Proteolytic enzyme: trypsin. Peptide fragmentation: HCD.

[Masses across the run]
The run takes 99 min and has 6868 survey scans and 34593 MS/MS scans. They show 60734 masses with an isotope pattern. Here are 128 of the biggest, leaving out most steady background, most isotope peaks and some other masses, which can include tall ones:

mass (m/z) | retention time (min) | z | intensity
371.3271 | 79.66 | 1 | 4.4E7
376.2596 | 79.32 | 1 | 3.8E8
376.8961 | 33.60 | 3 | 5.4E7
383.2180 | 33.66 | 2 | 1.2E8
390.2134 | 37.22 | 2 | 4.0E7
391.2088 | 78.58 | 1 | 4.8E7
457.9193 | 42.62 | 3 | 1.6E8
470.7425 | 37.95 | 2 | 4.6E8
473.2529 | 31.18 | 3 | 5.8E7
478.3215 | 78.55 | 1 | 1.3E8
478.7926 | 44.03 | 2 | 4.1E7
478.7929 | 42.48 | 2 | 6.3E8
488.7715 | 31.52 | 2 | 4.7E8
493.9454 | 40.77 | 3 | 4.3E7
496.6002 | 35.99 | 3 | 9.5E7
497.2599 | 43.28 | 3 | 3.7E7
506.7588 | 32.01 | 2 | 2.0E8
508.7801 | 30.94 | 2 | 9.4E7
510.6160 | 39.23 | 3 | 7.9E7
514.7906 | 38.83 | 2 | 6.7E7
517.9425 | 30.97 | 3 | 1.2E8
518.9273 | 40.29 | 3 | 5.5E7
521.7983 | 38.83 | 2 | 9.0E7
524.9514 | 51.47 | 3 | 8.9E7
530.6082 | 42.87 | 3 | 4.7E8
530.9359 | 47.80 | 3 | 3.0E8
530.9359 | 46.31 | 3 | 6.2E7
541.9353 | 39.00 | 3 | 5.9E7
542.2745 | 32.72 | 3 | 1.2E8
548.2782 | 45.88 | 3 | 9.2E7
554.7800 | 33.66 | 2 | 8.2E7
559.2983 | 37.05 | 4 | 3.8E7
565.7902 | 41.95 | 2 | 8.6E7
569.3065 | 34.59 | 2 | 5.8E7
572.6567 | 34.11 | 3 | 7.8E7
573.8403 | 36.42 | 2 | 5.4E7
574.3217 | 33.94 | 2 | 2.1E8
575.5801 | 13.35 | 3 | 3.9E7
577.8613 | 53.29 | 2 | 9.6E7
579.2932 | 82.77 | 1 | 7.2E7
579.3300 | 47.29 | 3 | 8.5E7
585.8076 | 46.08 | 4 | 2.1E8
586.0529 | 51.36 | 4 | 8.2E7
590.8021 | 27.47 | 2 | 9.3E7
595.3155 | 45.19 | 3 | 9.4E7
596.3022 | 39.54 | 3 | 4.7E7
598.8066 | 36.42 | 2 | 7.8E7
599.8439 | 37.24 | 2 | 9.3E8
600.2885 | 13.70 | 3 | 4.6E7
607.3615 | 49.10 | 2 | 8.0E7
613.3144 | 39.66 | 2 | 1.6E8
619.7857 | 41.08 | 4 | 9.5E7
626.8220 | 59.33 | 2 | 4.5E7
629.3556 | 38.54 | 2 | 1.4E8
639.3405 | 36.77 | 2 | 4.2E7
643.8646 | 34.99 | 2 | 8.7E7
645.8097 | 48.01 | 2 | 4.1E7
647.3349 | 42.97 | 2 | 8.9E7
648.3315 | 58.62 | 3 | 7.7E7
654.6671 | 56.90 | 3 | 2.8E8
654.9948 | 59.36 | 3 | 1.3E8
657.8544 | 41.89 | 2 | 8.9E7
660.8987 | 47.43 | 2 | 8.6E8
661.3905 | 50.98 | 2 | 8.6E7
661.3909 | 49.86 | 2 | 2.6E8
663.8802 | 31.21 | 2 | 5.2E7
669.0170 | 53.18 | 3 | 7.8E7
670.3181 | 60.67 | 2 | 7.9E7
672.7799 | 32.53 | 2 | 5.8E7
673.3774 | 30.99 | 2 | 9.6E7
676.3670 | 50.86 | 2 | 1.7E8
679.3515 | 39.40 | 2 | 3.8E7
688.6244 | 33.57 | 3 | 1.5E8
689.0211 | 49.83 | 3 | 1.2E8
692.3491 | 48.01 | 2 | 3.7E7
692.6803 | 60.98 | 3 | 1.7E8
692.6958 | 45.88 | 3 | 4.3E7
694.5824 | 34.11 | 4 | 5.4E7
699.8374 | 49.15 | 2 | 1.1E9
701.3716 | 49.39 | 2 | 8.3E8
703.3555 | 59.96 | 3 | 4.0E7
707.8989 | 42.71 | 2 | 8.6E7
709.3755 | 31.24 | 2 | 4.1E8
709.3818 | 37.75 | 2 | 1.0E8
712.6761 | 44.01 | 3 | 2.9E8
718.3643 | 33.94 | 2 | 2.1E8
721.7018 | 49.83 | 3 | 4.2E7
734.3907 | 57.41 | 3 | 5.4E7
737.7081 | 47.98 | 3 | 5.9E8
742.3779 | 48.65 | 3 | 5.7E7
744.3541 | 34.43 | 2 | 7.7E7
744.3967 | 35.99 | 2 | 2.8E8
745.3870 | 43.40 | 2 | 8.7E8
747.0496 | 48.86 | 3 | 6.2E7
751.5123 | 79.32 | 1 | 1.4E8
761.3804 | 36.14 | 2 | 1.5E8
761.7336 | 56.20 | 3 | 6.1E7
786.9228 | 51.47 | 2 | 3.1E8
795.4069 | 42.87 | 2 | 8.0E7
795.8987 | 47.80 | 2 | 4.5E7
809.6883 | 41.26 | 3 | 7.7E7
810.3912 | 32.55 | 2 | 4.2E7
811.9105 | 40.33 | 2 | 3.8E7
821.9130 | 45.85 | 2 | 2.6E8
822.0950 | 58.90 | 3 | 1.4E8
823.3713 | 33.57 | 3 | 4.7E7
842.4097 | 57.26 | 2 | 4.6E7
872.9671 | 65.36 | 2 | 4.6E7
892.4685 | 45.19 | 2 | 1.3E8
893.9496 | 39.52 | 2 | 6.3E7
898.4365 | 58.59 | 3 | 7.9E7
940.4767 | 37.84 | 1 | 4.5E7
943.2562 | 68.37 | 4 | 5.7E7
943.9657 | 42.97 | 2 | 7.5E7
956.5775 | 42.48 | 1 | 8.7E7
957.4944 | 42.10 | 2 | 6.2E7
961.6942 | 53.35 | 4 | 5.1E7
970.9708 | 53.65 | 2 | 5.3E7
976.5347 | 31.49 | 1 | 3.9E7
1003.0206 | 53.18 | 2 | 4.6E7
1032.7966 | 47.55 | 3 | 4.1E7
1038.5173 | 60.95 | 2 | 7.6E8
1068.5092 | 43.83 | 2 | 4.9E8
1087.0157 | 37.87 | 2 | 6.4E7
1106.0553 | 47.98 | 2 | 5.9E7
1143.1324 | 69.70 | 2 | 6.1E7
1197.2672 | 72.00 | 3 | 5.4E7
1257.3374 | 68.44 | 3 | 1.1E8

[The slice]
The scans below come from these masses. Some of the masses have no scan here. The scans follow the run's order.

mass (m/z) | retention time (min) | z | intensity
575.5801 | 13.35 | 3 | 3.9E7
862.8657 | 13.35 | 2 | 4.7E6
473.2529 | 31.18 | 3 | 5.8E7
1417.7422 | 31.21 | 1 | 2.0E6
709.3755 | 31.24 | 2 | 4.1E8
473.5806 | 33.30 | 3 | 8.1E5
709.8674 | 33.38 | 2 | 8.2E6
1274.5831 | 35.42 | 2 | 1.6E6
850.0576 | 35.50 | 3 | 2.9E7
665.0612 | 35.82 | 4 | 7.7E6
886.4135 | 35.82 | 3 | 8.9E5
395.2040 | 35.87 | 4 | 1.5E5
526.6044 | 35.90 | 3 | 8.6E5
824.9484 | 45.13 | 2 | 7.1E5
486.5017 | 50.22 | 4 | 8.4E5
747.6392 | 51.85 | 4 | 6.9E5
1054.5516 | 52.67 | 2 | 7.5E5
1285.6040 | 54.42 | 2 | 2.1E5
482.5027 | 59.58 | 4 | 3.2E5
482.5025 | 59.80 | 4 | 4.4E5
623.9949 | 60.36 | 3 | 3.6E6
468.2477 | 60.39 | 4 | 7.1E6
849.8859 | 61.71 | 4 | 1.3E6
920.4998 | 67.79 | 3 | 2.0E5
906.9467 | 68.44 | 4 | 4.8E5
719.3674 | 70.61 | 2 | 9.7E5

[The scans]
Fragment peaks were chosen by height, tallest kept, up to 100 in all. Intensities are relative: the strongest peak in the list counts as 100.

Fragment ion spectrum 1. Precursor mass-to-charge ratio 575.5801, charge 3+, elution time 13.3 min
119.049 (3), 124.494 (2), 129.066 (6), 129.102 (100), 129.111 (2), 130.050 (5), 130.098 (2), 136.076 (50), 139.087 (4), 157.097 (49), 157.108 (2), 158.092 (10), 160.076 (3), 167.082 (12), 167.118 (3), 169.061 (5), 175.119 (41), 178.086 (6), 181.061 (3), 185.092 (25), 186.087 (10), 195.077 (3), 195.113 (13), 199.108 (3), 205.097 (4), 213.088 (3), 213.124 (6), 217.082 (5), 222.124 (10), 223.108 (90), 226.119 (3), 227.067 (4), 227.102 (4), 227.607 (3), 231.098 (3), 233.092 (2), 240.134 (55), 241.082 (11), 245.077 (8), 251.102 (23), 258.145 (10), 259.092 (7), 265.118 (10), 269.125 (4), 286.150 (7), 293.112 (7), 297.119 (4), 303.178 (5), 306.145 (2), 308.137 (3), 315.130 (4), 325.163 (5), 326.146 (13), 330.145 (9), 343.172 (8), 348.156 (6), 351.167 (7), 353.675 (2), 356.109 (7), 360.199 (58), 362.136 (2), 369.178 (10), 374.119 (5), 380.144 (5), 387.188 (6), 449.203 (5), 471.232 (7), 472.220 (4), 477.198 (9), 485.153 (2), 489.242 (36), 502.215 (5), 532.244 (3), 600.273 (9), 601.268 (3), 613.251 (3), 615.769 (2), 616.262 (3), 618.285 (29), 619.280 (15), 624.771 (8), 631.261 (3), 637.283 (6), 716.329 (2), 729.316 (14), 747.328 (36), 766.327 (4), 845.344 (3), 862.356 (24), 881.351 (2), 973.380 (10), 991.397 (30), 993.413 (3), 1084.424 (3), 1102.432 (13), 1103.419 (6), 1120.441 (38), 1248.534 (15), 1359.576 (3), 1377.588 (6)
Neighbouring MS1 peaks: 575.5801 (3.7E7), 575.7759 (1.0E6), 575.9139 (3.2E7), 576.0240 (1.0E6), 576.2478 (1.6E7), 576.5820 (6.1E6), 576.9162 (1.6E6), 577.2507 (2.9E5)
Best candidate: PSYEKEEDEEEGQR (99%)
Assignments:
223.108,SY-CO internal
360.199,y(3)
240.134,EK-H2O internal
136.076,Imm-Y
157.097,a(2)
175.119,y(1)
1120.441,y(9)
747.328,y(6)
489.242,y(4)
991.397,y(8)
618.285,y(5)
185.092,b(2)
862.356,y(7)
251.102,SY internal
1248.534,y(10)
729.316,y(6)-H2O
1102.432,y(9)-H2O
167.082,b(2)-H2O
241.082,EE-H2O internal
265.118,YE-CO internal
186.087,GQ internal
973.380,y(8)-H2O
258.145,EK internal
158.092,y(1)-NH3
369.178,EKE-H2O internal
477.198,b(4)
600.273,y(5)-H2O
330.145,b(3)-H2O
343.172,y(3)-NH3
624.771,y(10)^2
245.077,ED internal
356.109,EED-H2O internal
259.092,EE internal
293.112,YE internal
286.150,y(2)-NH3
471.232,y(4)-H2O
1103.419,y(9)-NH3
387.188,EKE internal
1377.588,y(11)
348.156,b(3)
303.178,y(2)
380.144,SYE internal
374.119,EED internal
449.203,a(4)
502.215,KEED internal
217.082,ED-CO internal
297.119,EGQ-H2O internal
472.220,y(4)-NH3
315.130,EGQ internal
227.067,ED-H2O internal
231.098,EE-CO internal
1359.576,y(11)-H2O
616.262,y(10)-NH3^2
716.329,b(6)-H2O
233.092,SY-H2O internal
615.769,y(10)-H2O^2
157.108,y(1)-H2O
362.136,SYE-H2O internal

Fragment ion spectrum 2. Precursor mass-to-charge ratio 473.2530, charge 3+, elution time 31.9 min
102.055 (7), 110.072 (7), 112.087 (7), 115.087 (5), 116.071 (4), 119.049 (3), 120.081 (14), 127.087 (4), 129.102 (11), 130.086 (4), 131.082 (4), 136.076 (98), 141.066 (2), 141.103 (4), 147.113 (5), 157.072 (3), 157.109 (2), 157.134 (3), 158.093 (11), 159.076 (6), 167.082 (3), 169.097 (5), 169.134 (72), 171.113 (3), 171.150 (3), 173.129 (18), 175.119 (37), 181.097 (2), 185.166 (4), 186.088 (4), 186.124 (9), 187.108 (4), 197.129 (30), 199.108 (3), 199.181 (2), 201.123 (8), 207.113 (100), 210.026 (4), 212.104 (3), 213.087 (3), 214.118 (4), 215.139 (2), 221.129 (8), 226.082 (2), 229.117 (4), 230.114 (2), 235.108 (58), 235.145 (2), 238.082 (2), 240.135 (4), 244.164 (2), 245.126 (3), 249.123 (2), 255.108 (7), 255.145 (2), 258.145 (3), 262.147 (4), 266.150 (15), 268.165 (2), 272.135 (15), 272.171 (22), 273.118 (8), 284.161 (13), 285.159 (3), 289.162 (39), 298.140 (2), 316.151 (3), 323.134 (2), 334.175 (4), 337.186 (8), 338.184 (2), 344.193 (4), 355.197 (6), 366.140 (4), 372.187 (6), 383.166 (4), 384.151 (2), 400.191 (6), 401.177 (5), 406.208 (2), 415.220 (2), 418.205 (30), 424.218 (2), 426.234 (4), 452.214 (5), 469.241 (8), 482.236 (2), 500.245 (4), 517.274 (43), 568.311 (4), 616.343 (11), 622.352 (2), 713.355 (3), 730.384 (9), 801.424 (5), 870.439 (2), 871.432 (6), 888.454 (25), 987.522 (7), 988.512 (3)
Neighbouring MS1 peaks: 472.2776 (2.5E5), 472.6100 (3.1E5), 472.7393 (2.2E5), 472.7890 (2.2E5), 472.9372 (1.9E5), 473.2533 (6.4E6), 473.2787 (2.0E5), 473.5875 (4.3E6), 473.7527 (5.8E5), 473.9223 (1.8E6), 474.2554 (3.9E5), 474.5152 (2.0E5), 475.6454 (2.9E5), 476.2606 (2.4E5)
Best candidate: AYVPVSANVVENR (99%)
Assignments:
207.113,a(2)
136.076,Imm-Y
169.134,VP-CO internal
235.108,b(2)
517.274,y(4)
289.162,y(2)
175.119,y(1)
197.129,VP internal
418.205,y(3)
888.454,y(8)
272.135,y(2)-NH3
266.150,PVS-H2O internal
284.161,PVS internal
158.093,y(1)-NH3
616.343,y(5)
186.124,NV-CO internal
730.384,y(6)
201.123,VE-CO internal
273.118,SAN internal
469.241,PVSAN internal
987.522,y(9)
255.108,SAN-H2O internal
102.055,Imm-E
112.087,Imm-R-NH3
355.197,PVSA internal
372.187,VSAN internal
159.076,SA internal
400.191,y(3)-H2O
871.432,y(8)-NH3
401.177,y(3)-NH3
169.097,VS-H2O internal
801.424,y(7)
229.117,VE internal
186.088,AN internal
568.311,PVSANV internal
500.245,y(4)-NH3
131.082,SA-CO internal
334.175,b(3)
187.108,VS internal
240.135,VSA-H2O internal
214.118,NV internal
713.355,y(6)-NH3
258.145,VSA internal
870.439,y(8)-H2O
141.066,SA-H2O internal
157.109,y(1)-H2O

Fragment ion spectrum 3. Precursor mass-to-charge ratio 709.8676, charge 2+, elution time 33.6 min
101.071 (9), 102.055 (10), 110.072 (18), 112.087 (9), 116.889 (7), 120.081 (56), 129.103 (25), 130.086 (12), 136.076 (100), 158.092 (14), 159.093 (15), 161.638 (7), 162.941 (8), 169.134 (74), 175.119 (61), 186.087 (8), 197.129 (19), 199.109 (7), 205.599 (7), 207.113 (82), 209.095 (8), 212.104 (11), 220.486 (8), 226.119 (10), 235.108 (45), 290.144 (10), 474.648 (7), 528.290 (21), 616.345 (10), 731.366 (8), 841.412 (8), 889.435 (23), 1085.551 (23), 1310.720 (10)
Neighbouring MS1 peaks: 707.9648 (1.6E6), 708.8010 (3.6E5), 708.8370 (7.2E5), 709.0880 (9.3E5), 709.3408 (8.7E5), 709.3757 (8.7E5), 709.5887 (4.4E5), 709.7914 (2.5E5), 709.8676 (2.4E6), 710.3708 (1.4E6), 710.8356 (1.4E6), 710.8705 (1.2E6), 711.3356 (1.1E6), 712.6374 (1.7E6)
Relative to scan 2, the neutral mass is about 0.98 Da heavier. Recurring here: scan 2's b(2) and y(1). Shifted by that mass: that scan's y(2) to 290.144, y(6) to 731.366, y(8) to 889.435.
Best candidate: AYVPVSANVVEN[+0.9840]R (85%); alternatively AYVPVSAN[+0.9840]VVENR (10%)
Assignments under the best match:
136.076,Imm-Y
207.113,a(2)
169.134,VP-CO internal
175.119,y(1)
235.108,b(2)
1085.551,y(10)
889.435,y(8)
197.129,VP internal
158.092,y(1)-NH3
290.144,y(2)
102.055,Imm-E
112.087,Imm-R-NH3
731.366,y(6)
186.087,AN internal

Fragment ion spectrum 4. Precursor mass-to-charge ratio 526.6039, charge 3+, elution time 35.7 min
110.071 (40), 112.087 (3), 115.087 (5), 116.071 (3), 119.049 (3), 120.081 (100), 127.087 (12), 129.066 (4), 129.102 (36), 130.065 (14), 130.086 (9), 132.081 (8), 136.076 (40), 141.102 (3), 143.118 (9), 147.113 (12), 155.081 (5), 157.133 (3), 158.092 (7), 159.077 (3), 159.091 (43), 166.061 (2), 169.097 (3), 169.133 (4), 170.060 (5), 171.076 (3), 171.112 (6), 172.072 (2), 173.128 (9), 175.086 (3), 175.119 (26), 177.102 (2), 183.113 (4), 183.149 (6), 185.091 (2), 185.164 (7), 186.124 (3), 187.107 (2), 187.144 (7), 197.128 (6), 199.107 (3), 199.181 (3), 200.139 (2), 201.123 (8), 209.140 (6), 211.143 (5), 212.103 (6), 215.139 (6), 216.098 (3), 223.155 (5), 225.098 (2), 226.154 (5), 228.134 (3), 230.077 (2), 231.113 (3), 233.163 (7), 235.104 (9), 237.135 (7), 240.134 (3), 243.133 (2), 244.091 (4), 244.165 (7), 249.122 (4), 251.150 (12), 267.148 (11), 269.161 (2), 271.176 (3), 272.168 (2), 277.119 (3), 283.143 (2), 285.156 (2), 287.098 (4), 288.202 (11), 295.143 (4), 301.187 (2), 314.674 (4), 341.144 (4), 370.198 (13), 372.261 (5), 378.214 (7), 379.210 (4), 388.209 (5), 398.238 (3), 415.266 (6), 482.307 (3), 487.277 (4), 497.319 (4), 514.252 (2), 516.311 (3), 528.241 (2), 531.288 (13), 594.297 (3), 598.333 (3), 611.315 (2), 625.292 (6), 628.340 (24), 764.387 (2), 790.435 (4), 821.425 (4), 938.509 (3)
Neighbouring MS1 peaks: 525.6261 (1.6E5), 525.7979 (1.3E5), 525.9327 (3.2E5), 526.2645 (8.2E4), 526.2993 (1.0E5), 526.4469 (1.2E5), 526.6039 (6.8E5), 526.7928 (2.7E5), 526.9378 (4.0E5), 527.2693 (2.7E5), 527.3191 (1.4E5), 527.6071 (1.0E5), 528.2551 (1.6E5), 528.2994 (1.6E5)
Best candidate: HLHVYNWPGGELR (99%)
Assignments:
159.091,Imm-W
110.071,Imm-H
136.076,Imm-Y
175.119,y(1)
628.340,y(6)
370.198,b(3)-H2O
531.288,y(5)
251.150,b(2)
288.202,y(2)
158.092,y(1)-NH3
212.103,PGG internal
223.155,a(2)
388.209,b(3)
341.144,PGGE internal
314.674,y(6)^2
244.091,GGE internal
487.277,b(4)
112.087,Imm-R-NH3
271.176,y(2)-NH3
611.315,y(6)-NH3
764.387,b(6)

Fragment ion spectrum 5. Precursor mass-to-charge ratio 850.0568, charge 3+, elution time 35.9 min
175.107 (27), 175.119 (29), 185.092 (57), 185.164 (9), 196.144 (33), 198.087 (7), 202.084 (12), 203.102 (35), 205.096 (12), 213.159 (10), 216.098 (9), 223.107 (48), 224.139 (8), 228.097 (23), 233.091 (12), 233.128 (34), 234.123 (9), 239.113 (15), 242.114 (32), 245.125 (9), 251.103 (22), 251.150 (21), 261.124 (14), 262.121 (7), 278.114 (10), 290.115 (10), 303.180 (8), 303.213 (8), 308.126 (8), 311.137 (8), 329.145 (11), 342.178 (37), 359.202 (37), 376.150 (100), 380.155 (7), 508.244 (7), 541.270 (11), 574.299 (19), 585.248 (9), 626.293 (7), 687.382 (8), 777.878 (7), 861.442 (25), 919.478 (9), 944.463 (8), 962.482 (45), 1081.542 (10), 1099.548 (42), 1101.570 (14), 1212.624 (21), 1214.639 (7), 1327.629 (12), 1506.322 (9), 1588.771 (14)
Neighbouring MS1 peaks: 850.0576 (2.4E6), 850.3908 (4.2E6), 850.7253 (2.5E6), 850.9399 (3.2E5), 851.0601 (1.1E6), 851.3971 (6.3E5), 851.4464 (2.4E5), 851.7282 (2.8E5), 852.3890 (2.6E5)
Best candidate: TTGSYSYGGSPYDIHTSSLSQPSR (90%)
Assignments:
376.150,PYD internal
185.092,b(2)-H2O
223.107,SY-CO internal
962.482,y(9)
1099.548,y(10)
359.202,y(3)
342.178,y(3)-NH3
203.102,b(2)
233.128,PY-CO internal
242.114,b(3)-H2O
175.119,y(1)
175.107,a(2)
861.442,y(8)
251.103,SY internal
1212.624,y(11)
251.150,IH internal
574.299,y(5)
239.113,HT internal
261.124,PY internal
202.084,GGS internal
233.091,SY-H2O internal
541.270,y(10)-H2O^2
329.145,b(4)-H2O
290.115,GSY-H2O internal
1081.542,y(10)-H2O
278.114,YGG internal
216.098,SQ internal
245.125,y(2)-NH3
687.382,y(6)
944.463,y(9)-H2O
308.126,GSY internal
198.087,SQ-H2O internal
626.293,PYDIH internal

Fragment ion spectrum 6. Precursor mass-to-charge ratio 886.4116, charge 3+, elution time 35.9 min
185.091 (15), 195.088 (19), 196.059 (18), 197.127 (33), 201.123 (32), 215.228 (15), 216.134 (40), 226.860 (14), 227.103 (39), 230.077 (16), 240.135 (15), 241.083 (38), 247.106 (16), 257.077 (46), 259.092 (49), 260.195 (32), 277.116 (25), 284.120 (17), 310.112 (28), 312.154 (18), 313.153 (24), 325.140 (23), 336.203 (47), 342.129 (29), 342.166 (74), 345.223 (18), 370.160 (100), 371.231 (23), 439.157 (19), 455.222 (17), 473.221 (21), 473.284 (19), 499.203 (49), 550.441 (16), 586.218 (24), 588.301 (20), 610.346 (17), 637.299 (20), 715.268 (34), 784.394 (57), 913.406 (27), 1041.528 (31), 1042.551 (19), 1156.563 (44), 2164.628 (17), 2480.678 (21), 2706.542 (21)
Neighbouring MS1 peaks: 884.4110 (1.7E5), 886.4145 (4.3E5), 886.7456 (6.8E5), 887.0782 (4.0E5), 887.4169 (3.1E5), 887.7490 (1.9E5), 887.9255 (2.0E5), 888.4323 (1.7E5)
Best candidate: VVHGDEFEYNDPVDGSISSHQGIR (90%)
Assignments:
784.394,y(7)
336.203,b(3)
1156.563,y(11)
1041.528,y(10)
310.112,HGD internal
913.406,b(8)
637.299,b(6)
473.284,y(4)
439.157,HGDE internal
312.154,DPV internal
345.223,y(3)
610.346,y(5)

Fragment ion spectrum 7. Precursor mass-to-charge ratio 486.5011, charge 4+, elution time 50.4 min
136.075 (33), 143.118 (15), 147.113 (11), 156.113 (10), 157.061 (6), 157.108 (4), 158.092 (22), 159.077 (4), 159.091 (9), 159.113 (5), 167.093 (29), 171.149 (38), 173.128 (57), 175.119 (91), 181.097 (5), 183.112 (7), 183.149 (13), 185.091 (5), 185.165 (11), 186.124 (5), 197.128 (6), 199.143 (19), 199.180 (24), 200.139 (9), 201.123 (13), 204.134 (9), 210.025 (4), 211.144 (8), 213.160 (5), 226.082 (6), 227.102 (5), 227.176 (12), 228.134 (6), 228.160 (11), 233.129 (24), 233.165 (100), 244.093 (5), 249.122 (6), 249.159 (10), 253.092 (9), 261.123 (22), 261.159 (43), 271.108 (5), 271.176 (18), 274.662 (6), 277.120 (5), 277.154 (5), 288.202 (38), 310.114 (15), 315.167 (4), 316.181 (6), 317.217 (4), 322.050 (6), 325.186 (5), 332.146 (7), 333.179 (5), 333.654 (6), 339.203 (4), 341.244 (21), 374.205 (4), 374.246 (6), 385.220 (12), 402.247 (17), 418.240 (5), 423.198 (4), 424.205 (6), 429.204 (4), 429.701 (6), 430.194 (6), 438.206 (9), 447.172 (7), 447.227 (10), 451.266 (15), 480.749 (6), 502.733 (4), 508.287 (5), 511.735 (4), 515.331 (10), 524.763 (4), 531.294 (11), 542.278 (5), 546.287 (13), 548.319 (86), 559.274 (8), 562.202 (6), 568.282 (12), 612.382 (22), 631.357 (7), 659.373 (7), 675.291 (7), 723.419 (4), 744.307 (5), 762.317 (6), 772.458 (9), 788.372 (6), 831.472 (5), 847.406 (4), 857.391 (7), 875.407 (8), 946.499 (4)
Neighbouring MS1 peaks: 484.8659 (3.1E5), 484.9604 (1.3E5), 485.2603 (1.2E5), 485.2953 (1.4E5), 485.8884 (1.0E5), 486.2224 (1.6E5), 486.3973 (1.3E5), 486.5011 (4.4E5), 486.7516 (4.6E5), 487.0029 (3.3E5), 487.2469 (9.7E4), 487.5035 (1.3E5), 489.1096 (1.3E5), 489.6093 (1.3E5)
Best candidate: LFLLDHH[+57.0215]DSIM[+15.9949]PYLR (25%); alternatively LFLLDH[+57.0215]HDSIM[+15.9949]PYLR (25%); alternatively LFLLD[+57.0215]HHDSIM[+15.9949]PYLR (10%); alternatively LFLLDHHD[+57.0215]SIM[+15.9949]PYLR (10%)
Assignments under the best match:
233.165,a(2)
175.119,y(1)
548.319,y(4)
261.159,b(2)
288.202,y(2)
136.075,Imm-Y
158.092,y(1)-NH3
271.176,y(2)-NH3
451.266,y(3)
568.282,b(9)^2
531.294,y(4)-NH3
559.274,b(9)-H2O^2
447.172,DHH[+57.0215] internal
631.357,y(5)-CH4SO
374.246,b(3)
562.202,DHH[+57.0215]D internal
274.662,y(4)^2
831.472,y(7)-CH4SO
157.108,y(1)-H2O
524.763,b(8)^2
946.499,y(8)-CH4SO
374.205,PYL internal

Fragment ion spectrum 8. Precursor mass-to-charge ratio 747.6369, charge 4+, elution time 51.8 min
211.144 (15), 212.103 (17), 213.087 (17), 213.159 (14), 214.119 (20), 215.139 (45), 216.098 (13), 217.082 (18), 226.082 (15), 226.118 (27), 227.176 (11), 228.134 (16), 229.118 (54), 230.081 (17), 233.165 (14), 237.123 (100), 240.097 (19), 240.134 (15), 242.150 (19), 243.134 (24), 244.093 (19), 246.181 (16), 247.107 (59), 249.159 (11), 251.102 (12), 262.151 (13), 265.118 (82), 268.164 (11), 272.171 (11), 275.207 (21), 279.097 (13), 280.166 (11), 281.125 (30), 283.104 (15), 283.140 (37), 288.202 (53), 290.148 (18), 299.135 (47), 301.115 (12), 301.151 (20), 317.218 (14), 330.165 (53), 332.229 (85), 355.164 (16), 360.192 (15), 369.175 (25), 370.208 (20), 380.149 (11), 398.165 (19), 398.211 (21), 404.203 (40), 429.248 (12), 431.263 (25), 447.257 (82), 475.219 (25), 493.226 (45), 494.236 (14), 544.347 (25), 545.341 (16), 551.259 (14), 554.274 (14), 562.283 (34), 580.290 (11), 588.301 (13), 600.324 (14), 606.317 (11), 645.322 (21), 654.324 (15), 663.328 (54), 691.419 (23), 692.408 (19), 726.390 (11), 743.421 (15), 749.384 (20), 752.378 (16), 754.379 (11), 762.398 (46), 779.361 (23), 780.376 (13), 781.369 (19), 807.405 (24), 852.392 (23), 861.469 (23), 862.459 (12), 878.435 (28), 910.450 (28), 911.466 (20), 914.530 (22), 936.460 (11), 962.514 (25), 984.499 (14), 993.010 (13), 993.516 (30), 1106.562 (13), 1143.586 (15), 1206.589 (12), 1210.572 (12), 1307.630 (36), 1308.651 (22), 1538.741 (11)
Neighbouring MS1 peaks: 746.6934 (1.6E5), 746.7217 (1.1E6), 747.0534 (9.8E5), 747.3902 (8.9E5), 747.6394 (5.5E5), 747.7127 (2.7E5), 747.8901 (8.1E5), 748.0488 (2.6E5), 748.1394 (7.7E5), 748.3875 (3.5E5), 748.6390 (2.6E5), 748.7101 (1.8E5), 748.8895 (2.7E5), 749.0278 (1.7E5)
Best candidate: YTIDLPSNVNEIRPGQDITVVTDN[+0.9840]GKK (90%)
Assignments:
237.123,a(2)
332.229,y(3)
265.118,b(2)
447.257,y(4)
247.107,b(2)-H2O
663.328,y(6)
330.165,TID internal
299.135,PSN internal
762.398,y(7)
493.226,b(4)
283.140,PGQ internal
562.283,y(5)
993.516,y(18)^2 13C
281.125,PSN-H2O internal
475.219,b(4)-H2O
962.514,y(9)
861.469,y(8)
645.322,y(6)-H2O
275.207,y(2)
301.151,SNV internal
749.384,b(13)-H2O^2
398.165,PGQD internal
360.192,b(3)-H2O
984.499,y(18)-NH3^2
588.301,b(5)-H2O
993.010,y(18)^2
862.459,y(16)-H2O^2
429.248,y(4)-H2O
301.115,GQD internal
606.317,b(5)

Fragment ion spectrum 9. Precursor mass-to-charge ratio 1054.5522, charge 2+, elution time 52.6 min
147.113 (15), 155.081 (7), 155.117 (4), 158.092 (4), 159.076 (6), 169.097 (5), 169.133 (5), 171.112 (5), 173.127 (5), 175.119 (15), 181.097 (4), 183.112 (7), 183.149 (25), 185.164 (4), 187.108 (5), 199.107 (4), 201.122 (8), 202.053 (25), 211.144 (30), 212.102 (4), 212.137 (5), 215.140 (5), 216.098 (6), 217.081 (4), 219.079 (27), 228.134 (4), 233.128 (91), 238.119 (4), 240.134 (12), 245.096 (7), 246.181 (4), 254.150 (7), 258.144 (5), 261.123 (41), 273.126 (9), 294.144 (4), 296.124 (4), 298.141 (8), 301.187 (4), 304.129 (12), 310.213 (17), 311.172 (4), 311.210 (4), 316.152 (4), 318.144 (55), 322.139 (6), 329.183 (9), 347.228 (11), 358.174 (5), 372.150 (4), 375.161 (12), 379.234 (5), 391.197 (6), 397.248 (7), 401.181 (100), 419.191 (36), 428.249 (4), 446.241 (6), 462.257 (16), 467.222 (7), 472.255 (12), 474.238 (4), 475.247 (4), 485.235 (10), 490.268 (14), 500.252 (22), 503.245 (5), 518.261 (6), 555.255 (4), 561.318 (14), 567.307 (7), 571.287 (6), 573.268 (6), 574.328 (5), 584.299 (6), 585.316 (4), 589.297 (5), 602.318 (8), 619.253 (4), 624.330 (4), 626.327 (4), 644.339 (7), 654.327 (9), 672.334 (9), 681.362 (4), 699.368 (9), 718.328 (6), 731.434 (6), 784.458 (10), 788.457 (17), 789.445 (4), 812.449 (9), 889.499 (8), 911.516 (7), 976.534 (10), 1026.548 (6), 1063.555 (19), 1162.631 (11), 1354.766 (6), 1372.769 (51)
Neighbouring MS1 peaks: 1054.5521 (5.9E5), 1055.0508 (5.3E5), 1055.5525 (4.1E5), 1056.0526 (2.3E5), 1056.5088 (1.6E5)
Best candidate: AM[+15.9949]PYGTVPIVSSTGGLVDTVK (99%)
Assignments:
1372.769,y(14)
219.079,b(2)
1063.555,y(11)
788.457,y(8)
462.257,y(4)
147.113,y(1)
561.318,y(5)
347.228,y(3)
1162.631,y(12)
976.534,y(10)
672.334,b(7)-CH4SO
889.499,y(9)
155.081,b(2)-CH4SO
731.434,y(7)
1354.766,y(14)-H2O
718.328,b(7)-H2O
573.268,b(6)-CH4SO
619.253,b(6)-H2O
246.181,y(2)

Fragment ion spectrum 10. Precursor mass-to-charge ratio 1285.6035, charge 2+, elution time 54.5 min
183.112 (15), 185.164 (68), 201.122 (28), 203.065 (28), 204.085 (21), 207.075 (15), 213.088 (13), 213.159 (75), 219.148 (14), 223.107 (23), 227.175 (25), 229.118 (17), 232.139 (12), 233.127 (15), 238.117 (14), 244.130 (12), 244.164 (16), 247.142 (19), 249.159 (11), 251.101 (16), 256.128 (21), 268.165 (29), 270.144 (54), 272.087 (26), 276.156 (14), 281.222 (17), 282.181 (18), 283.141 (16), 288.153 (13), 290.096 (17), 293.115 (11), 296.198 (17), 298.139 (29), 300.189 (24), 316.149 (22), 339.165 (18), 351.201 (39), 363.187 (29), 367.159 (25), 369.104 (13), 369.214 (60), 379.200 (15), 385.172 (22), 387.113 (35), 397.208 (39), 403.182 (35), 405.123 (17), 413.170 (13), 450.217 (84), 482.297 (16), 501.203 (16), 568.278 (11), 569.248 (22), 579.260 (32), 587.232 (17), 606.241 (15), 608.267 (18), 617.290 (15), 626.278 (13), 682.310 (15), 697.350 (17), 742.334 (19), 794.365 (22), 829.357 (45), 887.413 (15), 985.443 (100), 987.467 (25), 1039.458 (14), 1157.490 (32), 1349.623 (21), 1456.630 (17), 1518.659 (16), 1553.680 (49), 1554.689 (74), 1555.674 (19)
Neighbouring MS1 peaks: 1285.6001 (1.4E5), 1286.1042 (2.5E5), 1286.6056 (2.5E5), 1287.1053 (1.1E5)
Best candidate: LVSSIDSDSIPGLEGN[+0.9840]GVSYESSEK (98%)
Assignments:
985.443,y(9)
450.217,y(4)
213.159,b(2)
1554.689,y(15) 13C
185.164,a(2)
369.214,b(4)-H2O
270.144,SSI-H2O internal
1553.680,y(15)
829.357,y(7)
397.208,PGLE internal
403.182,SSID internal
1157.490,y(11)
579.260,y(5)
298.139,SID-H2O internal
268.165,IPG internal
363.187,y(3)
272.087,SDS-H2O internal
300.189,b(3)
316.149,SID internal
742.334,y(6)
282.181,b(3)-H2O
1456.630,y(14)
290.096,SDS internal
405.123,DSDS internal
482.297,b(5)-H2O
276.156,y(2)
288.153,SSI internal
244.130,GVS internal

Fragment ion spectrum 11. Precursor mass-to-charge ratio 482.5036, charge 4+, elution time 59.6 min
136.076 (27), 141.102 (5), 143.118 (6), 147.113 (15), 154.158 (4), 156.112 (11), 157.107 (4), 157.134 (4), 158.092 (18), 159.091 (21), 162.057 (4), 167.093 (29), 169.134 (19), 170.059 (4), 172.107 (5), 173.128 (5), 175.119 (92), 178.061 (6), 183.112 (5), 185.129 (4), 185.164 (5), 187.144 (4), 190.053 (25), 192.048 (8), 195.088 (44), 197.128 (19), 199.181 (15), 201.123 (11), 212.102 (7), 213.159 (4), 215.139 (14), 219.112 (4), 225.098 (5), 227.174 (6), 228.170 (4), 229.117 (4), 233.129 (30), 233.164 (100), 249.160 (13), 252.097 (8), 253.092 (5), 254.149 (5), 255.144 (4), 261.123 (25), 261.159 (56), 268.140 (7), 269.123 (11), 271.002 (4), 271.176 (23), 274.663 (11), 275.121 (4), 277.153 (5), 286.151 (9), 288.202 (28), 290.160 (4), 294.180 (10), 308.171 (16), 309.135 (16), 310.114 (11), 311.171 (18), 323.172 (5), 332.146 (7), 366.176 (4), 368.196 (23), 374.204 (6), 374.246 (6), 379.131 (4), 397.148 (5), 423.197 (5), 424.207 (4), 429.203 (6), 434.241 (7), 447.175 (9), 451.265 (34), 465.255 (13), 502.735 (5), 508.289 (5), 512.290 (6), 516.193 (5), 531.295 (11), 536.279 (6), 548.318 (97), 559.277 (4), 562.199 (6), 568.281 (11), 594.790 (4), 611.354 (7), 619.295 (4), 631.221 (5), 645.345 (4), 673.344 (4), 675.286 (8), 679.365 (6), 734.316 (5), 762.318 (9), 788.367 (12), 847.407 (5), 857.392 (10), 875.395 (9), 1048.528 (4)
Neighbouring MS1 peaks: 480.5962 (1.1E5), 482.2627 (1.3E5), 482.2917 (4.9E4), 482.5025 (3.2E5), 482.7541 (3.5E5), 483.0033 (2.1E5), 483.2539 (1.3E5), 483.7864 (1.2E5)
Best candidate: LFLLDHH[+57.0215]DSIMPYLR (35%); alternatively LFLLDHHD[+57.0215]SIMPYLR (15%); alternatively LFLLDH[+57.0215]HDSIMPYLR (10%)
Assignments under the best match:
233.164,a(2)
548.318,y(4)
175.119,y(1)
261.159,b(2)
451.265,y(3)
233.129,PY-CO internal
288.202,y(2)
136.076,Imm-Y
261.123,PY internal
271.176,y(2)-NH3
158.092,y(1)-NH3
199.181,LL-CO internal
249.160,YL-CO internal
274.663,y(4)^2
201.123,SI internal
531.295,y(4)-NH3
310.114,H[+57.0215]D internal
568.281,b(9)^2
447.175,DHH[+57.0215] internal
332.146,HH[+57.0215] internal
434.241,y(3)-NH3
227.174,LL internal
374.246,b(3)
562.199,DHH[+57.0215]D internal
374.204,PYL internal
679.365,y(5)
277.153,YL internal
397.148,H[+57.0215]DS internal
183.112,SI-H2O internal
173.128,SI-CO internal
225.098,DH-CO internal
253.092,DH internal
559.277,b(9)-H2O^2
229.117,LD internal
594.790,y(9)^2
366.176,LDH internal
1048.528,b(8)
157.107,y(1)-H2O

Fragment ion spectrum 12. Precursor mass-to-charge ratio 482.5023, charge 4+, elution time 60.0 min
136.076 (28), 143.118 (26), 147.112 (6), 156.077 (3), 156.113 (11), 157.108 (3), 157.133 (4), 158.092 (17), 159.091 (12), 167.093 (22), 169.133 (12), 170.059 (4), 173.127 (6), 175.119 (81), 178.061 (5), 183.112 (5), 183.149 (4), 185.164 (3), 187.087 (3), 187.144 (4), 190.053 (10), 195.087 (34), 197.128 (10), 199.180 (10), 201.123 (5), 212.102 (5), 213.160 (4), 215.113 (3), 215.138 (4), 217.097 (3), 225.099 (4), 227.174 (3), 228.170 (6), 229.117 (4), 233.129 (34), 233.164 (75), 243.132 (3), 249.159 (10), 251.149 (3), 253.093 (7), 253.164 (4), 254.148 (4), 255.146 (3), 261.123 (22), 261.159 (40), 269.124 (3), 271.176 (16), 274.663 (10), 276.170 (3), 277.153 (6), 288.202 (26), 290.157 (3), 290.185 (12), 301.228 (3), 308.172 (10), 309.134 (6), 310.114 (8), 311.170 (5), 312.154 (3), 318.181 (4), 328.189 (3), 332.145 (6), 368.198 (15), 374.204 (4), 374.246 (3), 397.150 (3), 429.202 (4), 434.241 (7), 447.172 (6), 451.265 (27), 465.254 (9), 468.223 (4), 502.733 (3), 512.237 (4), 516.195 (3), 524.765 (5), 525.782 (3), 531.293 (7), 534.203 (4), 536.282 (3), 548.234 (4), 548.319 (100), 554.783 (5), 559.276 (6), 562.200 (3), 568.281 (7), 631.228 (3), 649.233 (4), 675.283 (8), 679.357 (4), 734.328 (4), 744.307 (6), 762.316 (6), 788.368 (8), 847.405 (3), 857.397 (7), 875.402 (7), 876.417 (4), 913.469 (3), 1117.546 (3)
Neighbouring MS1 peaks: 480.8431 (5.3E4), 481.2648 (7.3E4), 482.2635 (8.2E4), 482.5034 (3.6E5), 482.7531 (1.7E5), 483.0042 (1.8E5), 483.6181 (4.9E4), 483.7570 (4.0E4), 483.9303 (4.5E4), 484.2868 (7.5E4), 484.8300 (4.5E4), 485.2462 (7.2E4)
Best candidate: LFLLDHH[+57.0215]DSIMPYLR (25%); alternatively LFLLDH[+57.0215]HDSIMPYLR (25%); alternatively LFLLDHHD[+57.0215]SIMPYLR (10%); alternatively LFLLD[+57.0215]HHDSIMPYLR (10%)
Assignments under the best match:
548.319,y(4)
175.119,y(1)
233.164,a(2)
261.159,b(2)
233.129,PY-CO internal
136.076,Imm-Y
451.265,y(3)
288.202,y(2)
261.123,PY internal
158.092,y(1)-NH3
271.176,y(2)-NH3
199.180,LL-CO internal
249.159,YL-CO internal
274.663,y(4)^2
310.114,H[+57.0215]D internal
253.093,DH internal
531.293,y(4)-NH3
434.241,y(3)-NH3
568.281,b(9)^2
332.145,HH[+57.0215] internal
447.172,DHH[+57.0215] internal
277.153,YL internal
173.127,SI-CO internal
559.276,b(9)-H2O^2
183.112,SI-H2O internal
524.765,b(8)^2
201.123,SI internal
229.117,LD internal
679.357,y(5)
374.204,PYL internal
225.099,DH-CO internal
534.203,HH[+57.0215]DS internal
374.246,b(3)
1117.546,b(9)-H2O
562.200,DHH[+57.0215]D internal
157.108,y(1)-H2O
227.174,LL internal

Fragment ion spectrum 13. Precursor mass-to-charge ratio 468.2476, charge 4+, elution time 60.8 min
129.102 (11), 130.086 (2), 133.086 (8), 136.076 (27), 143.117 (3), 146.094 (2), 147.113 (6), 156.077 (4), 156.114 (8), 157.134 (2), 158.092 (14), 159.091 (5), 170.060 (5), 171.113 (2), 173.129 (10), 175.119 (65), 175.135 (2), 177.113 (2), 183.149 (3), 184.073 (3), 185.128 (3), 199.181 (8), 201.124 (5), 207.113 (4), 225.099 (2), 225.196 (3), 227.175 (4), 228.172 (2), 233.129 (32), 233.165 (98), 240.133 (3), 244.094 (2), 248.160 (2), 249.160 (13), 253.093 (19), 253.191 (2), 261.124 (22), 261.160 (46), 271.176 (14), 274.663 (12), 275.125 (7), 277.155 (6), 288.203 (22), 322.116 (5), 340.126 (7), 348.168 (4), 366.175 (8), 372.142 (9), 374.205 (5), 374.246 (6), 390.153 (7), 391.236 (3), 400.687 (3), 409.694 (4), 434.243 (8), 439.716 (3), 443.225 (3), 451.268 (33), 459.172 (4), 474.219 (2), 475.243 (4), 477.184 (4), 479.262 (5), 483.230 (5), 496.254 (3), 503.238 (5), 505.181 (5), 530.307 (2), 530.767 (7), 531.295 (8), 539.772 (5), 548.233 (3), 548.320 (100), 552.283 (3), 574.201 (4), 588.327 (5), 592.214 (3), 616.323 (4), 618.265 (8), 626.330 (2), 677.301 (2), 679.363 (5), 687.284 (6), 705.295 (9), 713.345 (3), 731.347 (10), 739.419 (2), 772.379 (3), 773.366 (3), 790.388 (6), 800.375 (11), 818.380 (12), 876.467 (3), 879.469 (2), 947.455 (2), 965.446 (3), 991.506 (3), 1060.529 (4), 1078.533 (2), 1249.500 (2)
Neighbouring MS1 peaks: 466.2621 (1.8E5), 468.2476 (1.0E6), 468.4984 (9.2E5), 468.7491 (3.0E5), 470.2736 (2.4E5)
Best candidate: LFLLDHHDSIMPYLR (95%)
Assignments:
548.320,y(4)
233.165,a(2)
175.119,y(1)
261.160,b(2)
451.268,y(3)
233.129,PY-CO internal
136.076,Imm-Y
261.124,PY internal
288.203,y(2)
253.093,DH internal
158.092,y(1)-NH3
271.176,y(2)-NH3
249.160,YL-CO internal
274.663,y(4)^2
173.129,SI-CO internal
531.295,y(4)-NH3
434.243,y(3)-NH3
199.181,LL-CO internal
366.175,LDH internal
275.125,HH internal
340.126,HDS internal
390.153,DHH internal
530.767,b(9)-H2O^2
277.155,YL internal
374.246,b(3)
201.124,SI internal
679.363,y(5)
503.238,LDHH internal
322.116,HDS-H2O internal
374.205,PYL internal
479.262,LLDH internal
539.772,b(9)^2
505.181,DHHD internal
1060.529,b(9)-H2O
227.175,LL internal
477.184,HHDS internal
496.254,b(8)^2
991.506,b(8)
876.467,b(7)
739.419,b(6)
530.307,y(4)-H2O
1078.533,b(9)
879.469,y(7)
225.099,DH-CO internal

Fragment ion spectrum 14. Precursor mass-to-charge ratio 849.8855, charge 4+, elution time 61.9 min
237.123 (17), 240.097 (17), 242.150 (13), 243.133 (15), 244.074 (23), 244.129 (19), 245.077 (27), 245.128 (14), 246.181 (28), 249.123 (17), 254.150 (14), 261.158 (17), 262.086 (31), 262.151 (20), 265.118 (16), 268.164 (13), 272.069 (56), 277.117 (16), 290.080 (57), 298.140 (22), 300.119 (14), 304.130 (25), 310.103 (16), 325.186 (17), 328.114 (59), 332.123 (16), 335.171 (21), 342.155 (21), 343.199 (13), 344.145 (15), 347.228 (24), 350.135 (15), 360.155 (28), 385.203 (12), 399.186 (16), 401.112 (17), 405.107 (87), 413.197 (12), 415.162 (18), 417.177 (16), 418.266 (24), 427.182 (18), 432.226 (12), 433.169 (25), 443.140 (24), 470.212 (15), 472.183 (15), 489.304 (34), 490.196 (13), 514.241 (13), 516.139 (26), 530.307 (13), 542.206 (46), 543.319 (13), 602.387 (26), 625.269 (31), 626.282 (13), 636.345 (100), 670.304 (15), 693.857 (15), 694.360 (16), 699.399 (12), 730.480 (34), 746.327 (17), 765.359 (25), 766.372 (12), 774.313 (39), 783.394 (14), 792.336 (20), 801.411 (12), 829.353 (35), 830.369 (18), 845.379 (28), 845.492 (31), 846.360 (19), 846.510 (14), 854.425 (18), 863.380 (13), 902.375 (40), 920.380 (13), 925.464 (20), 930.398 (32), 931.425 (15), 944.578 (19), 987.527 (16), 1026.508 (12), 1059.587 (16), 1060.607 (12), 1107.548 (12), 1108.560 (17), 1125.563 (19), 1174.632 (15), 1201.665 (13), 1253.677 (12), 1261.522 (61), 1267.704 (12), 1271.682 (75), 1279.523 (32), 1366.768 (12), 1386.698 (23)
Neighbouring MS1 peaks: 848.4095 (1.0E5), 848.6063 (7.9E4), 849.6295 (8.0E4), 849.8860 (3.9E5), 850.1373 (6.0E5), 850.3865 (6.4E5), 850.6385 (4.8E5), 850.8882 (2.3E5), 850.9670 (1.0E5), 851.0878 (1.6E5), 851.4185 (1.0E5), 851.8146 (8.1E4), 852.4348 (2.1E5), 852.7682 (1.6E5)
Best candidate: EGYTGFHAGPFDVEC[+57.0215]EDVDPDDVDKLAATVK (99%)
Assignments:
636.345,y(12)^2
405.107,C[+57.0215]ED internal
1271.682,y(12)
1261.522,b(12)-H2O
328.114,DPD internal
542.206,PDDVD internal
902.375,b(9)-H2O
774.313,b(7)-H2O
489.304,y(5)
730.480,y(7)
1279.523,b(12)
360.155,PFD internal
246.181,y(2)
602.387,y(6)
433.169,b(4)-H2O
443.140,DPDD internal
347.228,y(3)
418.266,y(4)
1386.698,y(13)
342.155,GFH internal
792.336,b(7)
944.578,y(9)
244.129,AAT internal
427.182,DVDP internal
694.360,y(13)^2 13C
417.177,GPFD internal
332.123,b(3)-H2O
350.135,b(3)
693.857,y(13)^2
344.145,DVE internal
1174.632,y(11)
670.304,PDDVDK internal
343.199,VDK internal
490.196,b(5)-H2O
920.380,b(9)
530.307,y(10)^2
1253.677,y(12)-H2O

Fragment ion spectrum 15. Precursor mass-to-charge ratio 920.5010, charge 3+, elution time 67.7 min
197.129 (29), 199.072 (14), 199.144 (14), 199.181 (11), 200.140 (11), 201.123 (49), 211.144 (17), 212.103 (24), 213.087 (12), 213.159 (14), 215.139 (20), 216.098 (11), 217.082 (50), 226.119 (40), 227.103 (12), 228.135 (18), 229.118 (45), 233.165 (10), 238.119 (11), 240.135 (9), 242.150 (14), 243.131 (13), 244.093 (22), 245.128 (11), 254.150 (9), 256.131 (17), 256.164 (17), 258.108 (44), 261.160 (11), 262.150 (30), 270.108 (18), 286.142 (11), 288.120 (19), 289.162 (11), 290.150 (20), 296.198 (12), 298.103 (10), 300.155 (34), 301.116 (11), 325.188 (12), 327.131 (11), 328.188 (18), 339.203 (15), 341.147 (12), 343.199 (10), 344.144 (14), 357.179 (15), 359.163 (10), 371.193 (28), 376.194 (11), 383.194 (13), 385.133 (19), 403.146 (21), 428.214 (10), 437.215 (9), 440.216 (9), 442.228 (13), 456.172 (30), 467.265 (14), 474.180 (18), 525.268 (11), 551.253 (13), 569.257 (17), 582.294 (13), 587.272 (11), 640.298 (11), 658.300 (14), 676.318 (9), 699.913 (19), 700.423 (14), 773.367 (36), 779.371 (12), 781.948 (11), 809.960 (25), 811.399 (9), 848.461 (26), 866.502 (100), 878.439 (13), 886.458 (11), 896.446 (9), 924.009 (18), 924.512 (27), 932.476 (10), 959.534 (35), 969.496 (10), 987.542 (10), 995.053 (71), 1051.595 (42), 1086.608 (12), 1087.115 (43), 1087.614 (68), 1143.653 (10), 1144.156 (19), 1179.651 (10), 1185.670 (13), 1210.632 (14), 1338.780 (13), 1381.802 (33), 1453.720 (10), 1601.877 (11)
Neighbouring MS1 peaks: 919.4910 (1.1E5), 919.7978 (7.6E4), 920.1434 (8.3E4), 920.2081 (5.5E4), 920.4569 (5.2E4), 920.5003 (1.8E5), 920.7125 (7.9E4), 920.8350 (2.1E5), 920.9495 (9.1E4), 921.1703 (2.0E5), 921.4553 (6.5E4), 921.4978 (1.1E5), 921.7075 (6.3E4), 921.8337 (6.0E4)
Best candidate: SEADALAIAADIGYPVVVRPSYVLGGR (90%)
Assignments:
866.502,y(16)^2
995.053,y(19)^2
1087.614,y(21)^2 13C
217.082,b(2)
258.108,ADA internal
1087.115,y(21)^2
1051.595,y(20)^2
959.534,y(18)^2
300.155,DAL internal
1381.802,y(13)-NH3
456.172,b(5)-H2O
371.193,ADAL internal
924.512,y(17)^2 13C
848.461,y(8)
809.960,y(15)^2
403.146,b(4)
1144.156,y(22)^2 13C
699.913,y(13)^2
288.120,b(3)
385.133,b(4)-H2O
924.009,y(17)^2
228.135,LGG internal
270.108,b(3)-H2O
474.180,b(5)
256.164,ALA internal
569.257,b(6)-H2O
357.179,ADIG internal
658.300,b(7)
199.072,b(2)-H2O
1185.670,y(11)-NH3
1086.608,y(10)-NH3
296.198,PVV internal
286.142,DIG internal
289.162,y(3)
587.272,b(6)
640.298,b(7)-H2O
1601.877,y(15)-NH3
987.542,y(9)-NH3
1143.653,y(22)^2

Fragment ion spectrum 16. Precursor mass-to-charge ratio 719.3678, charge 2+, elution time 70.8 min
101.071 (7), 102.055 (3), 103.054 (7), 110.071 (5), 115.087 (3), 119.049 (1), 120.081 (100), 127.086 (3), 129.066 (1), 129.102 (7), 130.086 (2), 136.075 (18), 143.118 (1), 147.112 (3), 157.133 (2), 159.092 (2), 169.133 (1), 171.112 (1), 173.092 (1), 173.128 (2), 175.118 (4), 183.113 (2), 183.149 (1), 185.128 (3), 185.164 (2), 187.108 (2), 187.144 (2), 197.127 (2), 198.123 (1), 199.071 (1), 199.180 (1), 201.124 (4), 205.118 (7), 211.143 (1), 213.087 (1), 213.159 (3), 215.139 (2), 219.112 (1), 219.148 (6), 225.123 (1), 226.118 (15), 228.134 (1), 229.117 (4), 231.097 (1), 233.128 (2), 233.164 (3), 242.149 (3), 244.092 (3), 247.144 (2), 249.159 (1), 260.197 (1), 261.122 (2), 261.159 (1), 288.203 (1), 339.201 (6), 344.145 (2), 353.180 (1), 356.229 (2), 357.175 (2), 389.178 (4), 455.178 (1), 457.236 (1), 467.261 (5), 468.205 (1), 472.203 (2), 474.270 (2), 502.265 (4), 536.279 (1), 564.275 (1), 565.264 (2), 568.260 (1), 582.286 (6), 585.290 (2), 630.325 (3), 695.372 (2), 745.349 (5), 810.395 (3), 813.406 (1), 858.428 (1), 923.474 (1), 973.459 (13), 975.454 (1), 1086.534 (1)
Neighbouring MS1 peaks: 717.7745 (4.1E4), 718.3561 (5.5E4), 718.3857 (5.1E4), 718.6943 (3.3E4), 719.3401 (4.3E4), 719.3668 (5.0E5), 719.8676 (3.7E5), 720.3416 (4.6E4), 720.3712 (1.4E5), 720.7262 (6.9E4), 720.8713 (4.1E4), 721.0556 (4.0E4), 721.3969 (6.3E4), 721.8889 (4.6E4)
Best candidate: YPQLQDLDIFVS (50%); alternatively YPQLQDLDLFVS (50%)
Assignments under the best match:
120.081,Imm-F
136.075,Imm-Y
226.118,PQ internal
973.459,b(8)
101.071,Imm-Q
205.118,y(2)
219.148,FV-CO internal
582.286,PQLQD internal
339.201,PQL internal
467.261,PQLQ internal
745.349,b(6)
502.265,b(4)
389.178,b(3)
229.117,DL internal
201.124,DL-CO internal
630.325,b(5)
242.149,QL internal
244.092,QD internal
233.164,IF-CO internal
247.144,FV internal
357.175,LQD internal
695.372,PQLQDL internal
187.108,y(2)-H2O
474.270,a(4)
261.122,b(2)
233.128,a(2)
344.145,DLD internal
472.203,QDLD internal
261.159,IF internal
858.428,b(7)
198.123,PQ-CO internal
1086.534,b(9)

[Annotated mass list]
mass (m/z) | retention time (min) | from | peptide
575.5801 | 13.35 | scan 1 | PSYEKEEDEEEGQR
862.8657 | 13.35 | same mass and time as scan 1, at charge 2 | PSYEKEEDEEEGQR
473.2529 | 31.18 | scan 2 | AYVPVSANVVENR
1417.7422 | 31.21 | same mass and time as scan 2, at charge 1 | AYVPVSANVVENR
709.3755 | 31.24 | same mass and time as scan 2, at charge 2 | AYVPVSANVVENR
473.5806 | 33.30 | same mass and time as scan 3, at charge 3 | AYVPVSANVVEN[+0.9840]R (site uncertain)
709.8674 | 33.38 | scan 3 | AYVPVSANVVEN[+0.9840]R (site uncertain)
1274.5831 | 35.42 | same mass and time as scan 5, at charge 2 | TTGSYSYGGSPYDIHTSSLSQPSR
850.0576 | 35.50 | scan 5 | TTGSYSYGGSPYDIHTSSLSQPSR
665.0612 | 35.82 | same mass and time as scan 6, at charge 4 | VVHGDEFEYNDPVDGSISSHQGIR
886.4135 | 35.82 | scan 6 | VVHGDEFEYNDPVDGSISSHQGIR
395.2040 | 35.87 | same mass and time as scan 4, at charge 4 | HLHVYNWPGGELR
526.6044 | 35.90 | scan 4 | HLHVYNWPGGELR
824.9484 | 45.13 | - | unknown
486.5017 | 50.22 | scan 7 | LFLLDHH[+57.0215]DSIM[+15.9949]PYLR (only a guess)
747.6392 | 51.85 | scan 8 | YTIDLPSNVNEIRPGQDITVVTDN[+0.9840]GKK
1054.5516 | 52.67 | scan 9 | AM[+15.9949]PYGTVPIVSSTGGLVDTVK
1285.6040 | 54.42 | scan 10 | LVSSIDSDSIPGLEGN[+0.9840]GVSYESSEK
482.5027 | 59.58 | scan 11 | LFLLDHH[+57.0215]DSIMPYLR (only a guess)
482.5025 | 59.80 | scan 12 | LFLLDHH[+57.0215]DSIMPYLR (only a guess)
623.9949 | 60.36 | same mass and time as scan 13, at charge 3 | LFLLDHHDSIMPYLR
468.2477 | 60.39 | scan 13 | LFLLDHHDSIMPYLR
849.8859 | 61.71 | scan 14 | EGYTGFHAGPFDVEC[+57.0215]EDVDPDDVDKLAATVK
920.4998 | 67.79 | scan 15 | SEADALAIAADIGYPVVVRPSYVLGGR
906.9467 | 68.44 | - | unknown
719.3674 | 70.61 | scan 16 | YPQLQDLDIFVS (I or L uncertain)